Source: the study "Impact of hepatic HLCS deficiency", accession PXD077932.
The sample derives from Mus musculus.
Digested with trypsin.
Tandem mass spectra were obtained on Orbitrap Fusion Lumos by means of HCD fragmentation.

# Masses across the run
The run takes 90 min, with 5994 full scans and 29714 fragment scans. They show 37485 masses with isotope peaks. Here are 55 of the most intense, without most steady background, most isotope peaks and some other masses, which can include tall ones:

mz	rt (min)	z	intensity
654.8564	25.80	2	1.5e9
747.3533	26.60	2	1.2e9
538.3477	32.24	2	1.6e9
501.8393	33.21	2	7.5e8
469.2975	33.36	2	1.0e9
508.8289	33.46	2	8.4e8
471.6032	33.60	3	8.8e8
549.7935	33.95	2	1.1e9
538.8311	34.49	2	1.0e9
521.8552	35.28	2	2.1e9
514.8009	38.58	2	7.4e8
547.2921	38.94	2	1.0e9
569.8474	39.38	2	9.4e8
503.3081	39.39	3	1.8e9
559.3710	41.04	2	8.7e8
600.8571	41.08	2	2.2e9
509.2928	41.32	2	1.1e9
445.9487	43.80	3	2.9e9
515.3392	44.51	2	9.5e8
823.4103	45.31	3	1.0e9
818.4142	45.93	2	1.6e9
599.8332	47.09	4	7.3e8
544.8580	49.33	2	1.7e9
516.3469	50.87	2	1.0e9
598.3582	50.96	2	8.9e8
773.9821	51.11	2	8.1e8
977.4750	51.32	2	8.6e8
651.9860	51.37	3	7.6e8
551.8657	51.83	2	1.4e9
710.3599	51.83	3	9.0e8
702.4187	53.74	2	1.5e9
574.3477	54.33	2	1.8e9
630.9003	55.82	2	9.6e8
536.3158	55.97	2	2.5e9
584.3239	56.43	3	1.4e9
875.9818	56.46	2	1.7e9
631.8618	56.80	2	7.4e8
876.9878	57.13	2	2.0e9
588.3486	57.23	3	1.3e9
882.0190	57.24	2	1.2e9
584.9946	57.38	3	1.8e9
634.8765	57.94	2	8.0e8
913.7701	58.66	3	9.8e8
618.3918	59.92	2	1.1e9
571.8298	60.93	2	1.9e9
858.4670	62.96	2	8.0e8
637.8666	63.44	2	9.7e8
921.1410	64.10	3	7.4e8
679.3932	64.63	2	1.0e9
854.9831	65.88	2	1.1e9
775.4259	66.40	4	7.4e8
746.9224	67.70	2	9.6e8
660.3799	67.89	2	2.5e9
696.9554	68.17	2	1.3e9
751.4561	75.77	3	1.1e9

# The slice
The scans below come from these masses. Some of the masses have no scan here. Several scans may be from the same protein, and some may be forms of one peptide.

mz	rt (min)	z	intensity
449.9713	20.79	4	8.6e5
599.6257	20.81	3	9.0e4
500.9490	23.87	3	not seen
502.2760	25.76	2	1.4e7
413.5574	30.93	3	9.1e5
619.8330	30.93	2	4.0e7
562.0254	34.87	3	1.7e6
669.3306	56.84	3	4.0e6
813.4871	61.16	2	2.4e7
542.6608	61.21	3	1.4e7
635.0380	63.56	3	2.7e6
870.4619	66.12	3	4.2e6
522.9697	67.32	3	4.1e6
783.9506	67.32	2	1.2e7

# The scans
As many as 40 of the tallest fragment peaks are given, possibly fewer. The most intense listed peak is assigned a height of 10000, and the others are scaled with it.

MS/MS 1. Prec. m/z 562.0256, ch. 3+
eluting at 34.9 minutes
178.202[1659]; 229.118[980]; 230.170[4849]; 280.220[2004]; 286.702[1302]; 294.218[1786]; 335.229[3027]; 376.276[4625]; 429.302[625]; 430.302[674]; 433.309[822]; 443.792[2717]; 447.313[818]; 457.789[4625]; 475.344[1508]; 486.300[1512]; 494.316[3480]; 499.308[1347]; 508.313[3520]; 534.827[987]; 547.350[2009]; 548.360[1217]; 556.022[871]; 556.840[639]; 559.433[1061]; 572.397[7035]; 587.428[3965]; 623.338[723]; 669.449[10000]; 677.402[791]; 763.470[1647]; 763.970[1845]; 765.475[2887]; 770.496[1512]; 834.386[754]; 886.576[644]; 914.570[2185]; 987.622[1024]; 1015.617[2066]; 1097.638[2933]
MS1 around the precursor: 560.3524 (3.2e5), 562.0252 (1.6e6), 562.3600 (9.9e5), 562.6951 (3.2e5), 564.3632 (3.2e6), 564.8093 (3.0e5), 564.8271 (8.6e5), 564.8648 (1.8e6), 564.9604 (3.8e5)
Peak labels:
y1+ +K(tmt): 376.276
y2+ +V: 475.344
y3+ +P: 572.397
y3++: 286.702
y4+ +P: 669.449
y4++: 335.229
y5+ +T: 770.496
y8+ +PTE: 1097.638
b1+ +(tmt)-K(tmt): 587.428
b1++: 294.218
b4+ +PTE: 914.570
b4++: 457.789
b5+ +T: 1015.617
b5++: 508.313
b6++ +P: 556.840
b5-H2O++: 499.308
a1+: 559.433
a4+: 886.576
a5+: 987.622
parent-H2O+++: 556.022
tag ion: 230.170
Assignment: (tmt)-K(tmt)PTETPPVK(tmt), probability 99%
Source protein: Transforming acidic coiled-coil-containing protein 2 (Tacc2, Q9JJG0)

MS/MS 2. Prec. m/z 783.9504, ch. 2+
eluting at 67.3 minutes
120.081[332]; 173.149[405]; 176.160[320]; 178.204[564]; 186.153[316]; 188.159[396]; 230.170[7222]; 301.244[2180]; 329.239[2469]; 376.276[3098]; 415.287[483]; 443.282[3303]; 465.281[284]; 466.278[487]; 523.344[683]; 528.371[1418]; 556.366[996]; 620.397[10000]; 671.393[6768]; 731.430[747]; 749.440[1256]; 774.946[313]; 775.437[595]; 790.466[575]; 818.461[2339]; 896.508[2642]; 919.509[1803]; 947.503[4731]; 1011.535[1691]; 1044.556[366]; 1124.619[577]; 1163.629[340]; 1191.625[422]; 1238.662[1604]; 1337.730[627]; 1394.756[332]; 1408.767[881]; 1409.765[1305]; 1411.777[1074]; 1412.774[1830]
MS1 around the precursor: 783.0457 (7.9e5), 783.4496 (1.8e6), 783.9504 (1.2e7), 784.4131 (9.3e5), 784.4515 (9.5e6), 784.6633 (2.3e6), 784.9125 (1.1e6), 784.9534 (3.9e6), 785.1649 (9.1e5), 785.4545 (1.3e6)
Peak labels:
y1+ +K(tmt): 376.276
y2+ +F: 523.344
y3+ +P: 620.397
y4+ +E: 749.440
y5+ +F: 896.508
y6+ +D: 1011.535
y7+ +I: 1124.619
y8+ +N: 1238.662
b1+ +(tmt)-V: 329.239
b2+ +N: 443.282
b3+ +I: 556.366
b4+ +D: 671.393
b5+ +F: 818.461
b6+ +E: 947.503
b7+ +P: 1044.556
b8+ +F: 1191.625
y4-H2O+: 731.430
a1+: 301.244
a2+: 415.287
a3+: 528.371
a5+: 790.466
a6+: 919.509
a8+: 1163.629
parent-H2O++: 774.946
parent-NH3++: 775.437
imm. F: 120.081
tag ion: 230.170
Assignment: (tmt)-VNIDFEPFK(tmt), probability 99%
Source protein: Eukaryotic peptide chain release factor subunit 1 (Etf1, Q8BWY3)

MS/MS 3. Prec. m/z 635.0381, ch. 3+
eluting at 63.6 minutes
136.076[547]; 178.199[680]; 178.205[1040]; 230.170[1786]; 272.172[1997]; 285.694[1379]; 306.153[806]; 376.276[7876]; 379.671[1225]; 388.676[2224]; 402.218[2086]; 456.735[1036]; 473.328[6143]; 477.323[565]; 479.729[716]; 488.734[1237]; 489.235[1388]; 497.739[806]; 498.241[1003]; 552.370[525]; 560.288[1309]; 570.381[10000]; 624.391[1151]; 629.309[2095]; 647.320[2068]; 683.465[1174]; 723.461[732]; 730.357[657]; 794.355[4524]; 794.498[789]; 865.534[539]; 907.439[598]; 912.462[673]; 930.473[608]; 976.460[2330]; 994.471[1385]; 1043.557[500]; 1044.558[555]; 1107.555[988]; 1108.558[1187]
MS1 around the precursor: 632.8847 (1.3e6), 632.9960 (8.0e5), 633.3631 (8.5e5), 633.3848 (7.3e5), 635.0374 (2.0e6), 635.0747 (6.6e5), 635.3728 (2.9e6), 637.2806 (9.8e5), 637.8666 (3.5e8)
Peak labels:
y1+ +K(tmt): 376.276
y2+ +P: 473.328
y3+ +P: 570.381
y3++: 285.694
y4+ +I: 683.465
b2+ +(tmt)-GN(deam): 402.218
b4+ +GT: 560.288
b5+ +S: 647.320
b6+ +M(ox): 794.355
b7+ +I: 907.439
b8+ +S: 994.471
b9+ +L: 1107.555
y3-H2O+: 552.370
b5-H2O+: 629.309
b6-CH4SO+: 730.357
b8-CH4SO+: 930.473
b8-H2O+: 976.460
b9-CH4SO+: 1043.557
tag ion: 230.170
b9-CH4SO+ isotope: 1044.558
b9+ isotope: 1108.558
Assignment: (tmt)-GN(deam)GTSM(ox)ISLIIPPK(tmt), probability 98%
Source protein: Eukaryotic peptide chain release factor subunit 1 (Etf1, Q8BWY3)

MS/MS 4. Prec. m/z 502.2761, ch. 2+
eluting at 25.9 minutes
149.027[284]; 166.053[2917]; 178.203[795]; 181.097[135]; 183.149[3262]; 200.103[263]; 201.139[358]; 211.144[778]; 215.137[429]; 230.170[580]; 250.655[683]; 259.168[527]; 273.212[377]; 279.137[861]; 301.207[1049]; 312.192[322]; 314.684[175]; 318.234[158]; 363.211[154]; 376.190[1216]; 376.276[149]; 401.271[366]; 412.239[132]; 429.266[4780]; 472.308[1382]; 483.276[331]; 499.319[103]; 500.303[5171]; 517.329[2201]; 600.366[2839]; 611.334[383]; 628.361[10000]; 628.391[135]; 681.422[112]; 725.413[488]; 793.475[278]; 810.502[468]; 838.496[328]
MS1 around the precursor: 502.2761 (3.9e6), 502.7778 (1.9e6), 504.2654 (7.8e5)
Peak labels:
y1+ +M(ox): 166.053
y2+ +I: 279.137
y3+ +P: 376.190
b1+ +(tmt)-A: 301.207
b2+ +Q: 429.266
b3+ +A: 500.303
b4+ +Q: 628.361
b5+ +P: 725.413
b6+ +I: 838.496
y2-CH4SO+: 215.137
y3-CH4SO+: 312.192
b2-NH3+: 412.239
b3-NH3+: 483.276
b4-NH3+: 611.334
a1+: 273.212
a2+: 401.271
a3+: 472.308
a4+: 600.366
a6+: 810.502
int. PI-CO: 183.149
int. QA: 200.103
int. PI: 211.144
tag ion: 230.170
Assignment: (tmt)-AQAQPIM(ox), probability 99%
Source protein: ATP synthase peripheral stalk subunit b, mitochondrial (Atp5pb, Q9CQQ7)

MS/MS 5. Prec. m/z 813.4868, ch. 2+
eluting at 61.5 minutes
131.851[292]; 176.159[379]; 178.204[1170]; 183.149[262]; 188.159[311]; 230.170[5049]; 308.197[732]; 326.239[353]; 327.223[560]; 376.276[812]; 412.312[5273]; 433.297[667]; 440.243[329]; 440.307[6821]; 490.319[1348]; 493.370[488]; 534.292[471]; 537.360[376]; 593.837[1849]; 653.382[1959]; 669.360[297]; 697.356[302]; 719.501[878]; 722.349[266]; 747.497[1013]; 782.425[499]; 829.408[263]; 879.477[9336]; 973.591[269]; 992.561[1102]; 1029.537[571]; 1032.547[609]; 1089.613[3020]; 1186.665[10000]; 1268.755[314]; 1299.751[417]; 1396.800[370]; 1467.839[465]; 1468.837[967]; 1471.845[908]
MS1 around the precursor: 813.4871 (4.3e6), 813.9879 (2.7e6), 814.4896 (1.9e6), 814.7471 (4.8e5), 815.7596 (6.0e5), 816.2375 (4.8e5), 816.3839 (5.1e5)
Peak labels:
y1+ +K(tmt): 376.276
y2+ +G: 433.297
y3+ +G: 490.319
y4+ +Y: 653.382
y5+ +E: 782.425
y6+ +P: 879.477
y6++: 440.243
y7+ +L: 992.561
y8+ +P: 1089.613
y9+ +P: 1186.665
y9++: 593.837
y10+ +L: 1299.751
b1+ +(tmt)-P: 327.223
b2+ +L: 440.307
b3+ +P: 537.360
b5+ +PL: 747.497
b7+ +PE: 973.591
a2+: 412.312
a5+: 719.501
int. LPP: 308.197
int. PPLPE: 534.292
int. PPLPEY: 697.356
tag ion: 230.170
Assignment: (tmt)-PLPPLPEYGGK(tmt), probability 99%
Source protein: ATP synthase peripheral stalk subunit b, mitochondrial (Atp5pb, Q9CQQ7)

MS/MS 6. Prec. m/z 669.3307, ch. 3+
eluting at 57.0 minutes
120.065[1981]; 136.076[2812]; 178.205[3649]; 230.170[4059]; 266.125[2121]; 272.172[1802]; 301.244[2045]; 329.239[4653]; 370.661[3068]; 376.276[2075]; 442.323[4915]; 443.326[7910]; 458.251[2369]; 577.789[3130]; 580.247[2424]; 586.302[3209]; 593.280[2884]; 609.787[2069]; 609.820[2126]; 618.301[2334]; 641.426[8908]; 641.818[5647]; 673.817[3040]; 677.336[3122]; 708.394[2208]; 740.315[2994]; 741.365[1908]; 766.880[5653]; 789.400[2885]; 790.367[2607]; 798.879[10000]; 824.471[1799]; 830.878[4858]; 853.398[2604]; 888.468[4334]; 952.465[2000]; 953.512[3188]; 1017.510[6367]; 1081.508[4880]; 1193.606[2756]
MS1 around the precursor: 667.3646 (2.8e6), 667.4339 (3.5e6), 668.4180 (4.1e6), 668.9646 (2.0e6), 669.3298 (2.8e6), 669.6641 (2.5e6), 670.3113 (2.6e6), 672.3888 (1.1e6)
Peak labels:
y1+ +T: 120.065
b3+ +(tmt)-SM(ox)E: 593.280
b4+ +M(ox): 740.315
b5+ +L: 853.398
b6+ +V: 952.465
b7+ +E: 1081.508
b8++ +H: 609.787
b9++ +Q: 673.817
b12++ +AQD: 830.878
b5-CH4SO+: 789.400
b6-CH4SO+: 888.468
b7-CH4SO+: 1017.510
tag ion: 230.170
Assignment: (tmt)-SM(ox)EM(ox)LVEHQAQDILT, probability 99%
Source protein: 26S proteasome non-ATPase regulatory subunit 13 (Psmd13, Q9WVJ2)

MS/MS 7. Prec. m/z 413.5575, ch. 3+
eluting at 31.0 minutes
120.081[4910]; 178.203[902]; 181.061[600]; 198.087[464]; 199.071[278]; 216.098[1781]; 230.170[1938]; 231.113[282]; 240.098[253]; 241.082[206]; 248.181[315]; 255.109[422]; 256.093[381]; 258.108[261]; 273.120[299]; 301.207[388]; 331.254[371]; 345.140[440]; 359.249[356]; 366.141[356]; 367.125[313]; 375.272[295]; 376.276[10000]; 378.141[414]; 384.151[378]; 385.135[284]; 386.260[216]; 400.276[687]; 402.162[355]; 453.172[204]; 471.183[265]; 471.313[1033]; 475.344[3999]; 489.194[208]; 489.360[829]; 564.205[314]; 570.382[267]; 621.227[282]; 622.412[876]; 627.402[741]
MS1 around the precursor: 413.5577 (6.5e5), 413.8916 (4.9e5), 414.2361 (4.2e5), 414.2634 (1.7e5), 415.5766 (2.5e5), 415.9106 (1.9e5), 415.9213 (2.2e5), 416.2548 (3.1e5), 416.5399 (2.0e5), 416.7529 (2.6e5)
Peak labels:
y1+ +K(tmt): 376.276
y2+ +V: 475.344
y3+ +F: 622.412
b2+ +SQ: 216.098
b3+ +E: 345.140
b4+ +G: 402.162
b5+ +S: 489.194
y1-NH3+: 359.249
b2-H2O+: 198.087
b2-NH3+: 199.071
b4-H2O+: 384.151
b4-NH3+: 385.135
b5-H2O+: 471.183
int. QE-H2O: 240.098
int. GSQ-H2O: 255.109
int. QE: 258.108
int. GSQ: 273.120
imm. F: 120.081
tag ion: 230.170
Assignment: SQEGSQFVK(tmt), probability 99%
Source protein: Eukaryotic peptide chain release factor subunit 1 (Etf1, Q8BWY3)

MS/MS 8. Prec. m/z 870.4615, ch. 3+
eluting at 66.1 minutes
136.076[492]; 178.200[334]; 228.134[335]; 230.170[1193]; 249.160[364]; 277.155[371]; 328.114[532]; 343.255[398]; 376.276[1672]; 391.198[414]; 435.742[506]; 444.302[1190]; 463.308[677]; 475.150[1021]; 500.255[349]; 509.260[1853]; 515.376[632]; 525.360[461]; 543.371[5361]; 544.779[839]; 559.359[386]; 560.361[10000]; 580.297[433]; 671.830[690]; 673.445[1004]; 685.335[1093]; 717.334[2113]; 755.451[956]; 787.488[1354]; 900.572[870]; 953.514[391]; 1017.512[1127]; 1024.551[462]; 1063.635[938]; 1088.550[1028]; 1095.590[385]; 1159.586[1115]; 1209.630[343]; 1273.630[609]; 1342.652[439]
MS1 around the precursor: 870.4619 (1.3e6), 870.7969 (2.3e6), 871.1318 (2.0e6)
Peak labels:
y1+ +K(tmt): 376.276
y2+ +S: 463.308
y3+ +P: 560.361
y4+ +I: 673.445
y5+ +N: 787.488
y6+ +L: 900.572
y7+ +Y: 1063.635
b1+ +(tmt)-L: 343.255
b2+ +T: 444.302
b3+ +V: 543.371
b5+ +PD: 755.451
b7+ +DM(ox): 1017.512
b8+ +A: 1088.550
b9+ +A: 1159.586
b10+ +N: 1273.630
b3-H2O+: 525.360
b7-CH4SO+: 953.514
b8-CH4SO+: 1024.551
b9-CH4SO+: 1095.590
b10-CH4SO+: 1209.630
a3+: 515.376
int. LN: 228.134
int. IY-CO: 249.160
int. IY: 277.155
int. PDD: 328.114
int. YLN: 391.198
int. PDDM(ox): 475.150
imm. Y: 136.076
tag ion: 230.170
Assignment: (tmt)-LTVPDDM(ox)AANC(cam)IYLNIPSK(tmt), probability 99%
Source protein: N(G),N(G)-dimethylarginine dimethylaminohydrolase 1 (Ddah1, Q9CWS0)

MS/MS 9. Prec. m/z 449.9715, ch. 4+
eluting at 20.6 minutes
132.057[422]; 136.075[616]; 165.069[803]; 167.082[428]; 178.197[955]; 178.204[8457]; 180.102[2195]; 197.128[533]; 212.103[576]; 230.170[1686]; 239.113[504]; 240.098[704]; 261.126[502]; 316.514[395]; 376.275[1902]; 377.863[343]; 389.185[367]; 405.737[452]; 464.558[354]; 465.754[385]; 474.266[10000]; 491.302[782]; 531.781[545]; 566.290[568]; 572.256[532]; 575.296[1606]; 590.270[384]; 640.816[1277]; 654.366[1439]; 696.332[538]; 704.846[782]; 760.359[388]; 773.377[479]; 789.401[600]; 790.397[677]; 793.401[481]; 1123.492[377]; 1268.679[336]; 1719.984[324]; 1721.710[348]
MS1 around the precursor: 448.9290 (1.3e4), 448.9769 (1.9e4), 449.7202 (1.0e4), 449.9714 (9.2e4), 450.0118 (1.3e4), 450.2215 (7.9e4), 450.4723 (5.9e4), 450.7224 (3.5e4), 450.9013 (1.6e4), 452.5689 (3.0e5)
Peak labels:
y1+ +K(tmt): 376.275
y2+ +D: 491.302
y3+ +Y: 654.366
y4++ +R: 405.737
y5++ +H: 474.266
y5+++: 316.514
y6++ +D: 531.781
y7++ +S: 575.296
y8++ +M: 640.816
y9++ +Q: 704.846
b2+ +IM(ox): 261.126
b3+ +Q: 389.185
b9++: 572.256
y5-NH3++: 465.754
y7-H2O++: 566.290
y9-NH3++: 696.332
y10-NH3++: 760.359
b2-CH4SO+: 197.128
imm. Y: 136.075
tag ion: 230.170
Assignment: IM(ox)QQMSDHRYDK(tmt), probability 99%
Source protein: N(G),N(G)-dimethylarginine dimethylaminohydrolase 1 (Ddah1, Q9CWS0)

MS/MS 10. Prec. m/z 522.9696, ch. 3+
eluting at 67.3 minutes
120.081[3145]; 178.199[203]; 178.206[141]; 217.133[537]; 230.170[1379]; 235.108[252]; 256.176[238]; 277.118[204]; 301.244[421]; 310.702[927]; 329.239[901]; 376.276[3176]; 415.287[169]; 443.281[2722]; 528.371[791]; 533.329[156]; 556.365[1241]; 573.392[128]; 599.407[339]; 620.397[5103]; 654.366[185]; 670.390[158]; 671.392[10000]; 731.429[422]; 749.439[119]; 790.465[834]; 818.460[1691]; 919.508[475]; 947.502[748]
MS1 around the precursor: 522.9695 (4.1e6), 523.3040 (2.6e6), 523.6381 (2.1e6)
Same neutral mass as scan 2, in a different charge state and at about the same time. The peaks in common include that scan's b2+, b3+, b4+, b5+, b6+, y1+, y3+ and y4+.
Peak labels:
y1+ +K(tmt): 376.276
y3+ +PF: 620.397
y3++: 310.702
y4+ +E: 749.439
b1+ +(tmt)-V: 329.239
b2+ +N: 443.281
b3+ +I: 556.365
b4+ +D: 671.392
b5+ +F: 818.460
b6+ +E: 947.502
y4-H2O+: 731.429
b4-NH3+: 654.366
a1+: 301.244
a2+: 415.287
a3+: 528.371
a5+: 790.465
a6+: 919.508
int. FE: 277.118
imm. F: 120.081
tag ion: 230.170
Assignment: (tmt)-VNIDFEPFK(tmt), probability 99%
Source protein: Eukaryotic peptide chain release factor subunit 1 (Etf1, Q8BWY3)

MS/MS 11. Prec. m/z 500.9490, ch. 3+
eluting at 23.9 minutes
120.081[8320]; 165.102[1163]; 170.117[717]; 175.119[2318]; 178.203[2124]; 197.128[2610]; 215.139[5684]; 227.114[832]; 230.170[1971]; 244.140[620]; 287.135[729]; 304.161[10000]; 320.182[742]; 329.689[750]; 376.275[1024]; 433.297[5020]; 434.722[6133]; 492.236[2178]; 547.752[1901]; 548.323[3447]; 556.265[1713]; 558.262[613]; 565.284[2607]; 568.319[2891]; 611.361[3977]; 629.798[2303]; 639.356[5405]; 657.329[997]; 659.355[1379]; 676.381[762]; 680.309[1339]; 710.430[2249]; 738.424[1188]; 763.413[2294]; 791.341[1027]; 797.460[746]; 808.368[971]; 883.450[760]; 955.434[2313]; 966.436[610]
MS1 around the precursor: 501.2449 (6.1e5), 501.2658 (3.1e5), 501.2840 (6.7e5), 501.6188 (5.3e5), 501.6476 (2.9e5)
Peak labels:
y1+ +K(tmt): 376.275
y2+ +G: 433.297
y3+ +D: 548.323
y4+ +Q: 676.381
y5+ +S: 763.413
b2+ +SR: 244.140
b5+ +PLN: 568.319
b6+ +A: 639.356
b6++: 320.182
b7+ +V: 738.424
y4-NH3+: 659.355
y4-H2O++: 329.689
b2-NH3+: 227.114
a6+: 611.361
a7+: 710.430
tag ion: 230.170
Assignment: SRPLNAVSQDGK(tmt), probability 99%
Source protein: Y-box-binding protein 3 (Ybx3, Q9JKB3)

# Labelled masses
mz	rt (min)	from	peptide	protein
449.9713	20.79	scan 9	IM(ox)QQMSDHRYDK(tmt)	Ddah1
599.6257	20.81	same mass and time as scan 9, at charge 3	IM(ox)QQMSDHRYDK(tmt)	Ddah1
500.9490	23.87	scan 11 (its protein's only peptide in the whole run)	SRPLNAVSQDGK(tmt)	Ybx3 (rests on one peptide)
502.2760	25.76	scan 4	(tmt)-AQAQPIM(ox)	Atp5pb
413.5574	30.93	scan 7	SQEGSQFVK(tmt)	Etf1
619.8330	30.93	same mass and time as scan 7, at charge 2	SQEGSQFVK(tmt)	Etf1
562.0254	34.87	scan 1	(tmt)-K(tmt)PTETPPVK(tmt)	Tacc2
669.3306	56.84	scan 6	(tmt)-SM(ox)EM(ox)LVEHQAQDILT	Psmd13
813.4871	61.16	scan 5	(tmt)-PLPPLPEYGGK(tmt)	Atp5pb
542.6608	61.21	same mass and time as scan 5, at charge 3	(tmt)-PLPPLPEYGGK(tmt)	Atp5pb
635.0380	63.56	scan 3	(tmt)-GN(deam)GTSM(ox)ISLIIPPK(tmt)	Etf1
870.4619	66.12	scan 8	(tmt)-LTVPDDM(ox)AANC(cam)IYLNIPSK(tmt)	Ddah1
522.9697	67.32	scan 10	(tmt)-VNIDFEPFK(tmt)	Etf1
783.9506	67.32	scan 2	(tmt)-VNIDFEPFK(tmt)	Etf1

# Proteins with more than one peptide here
- Scans 2, 3, 7 and 10: 3 peptides of Eukaryotic peptide chain release factor subunit 1 (Etf1, Q8BWY3). These scans cover residues 29-42, 110-118 and 396-404 of its 437 residues.
- Scans 4 and 5: 2 peptides of ATP synthase peripheral stalk subunit b, mitochondrial (Atp5pb, Q9CQQ7). These scans cover residues 43-53 and 250-256 of its 256 residues.
- Scans 8 and 9: 2 peptides of N(G),N(G)-dimethylarginine dimethylaminohydrolase 1 (Ddah1, Q9CWS0). These scans cover residues 200-230 of its 285 residues.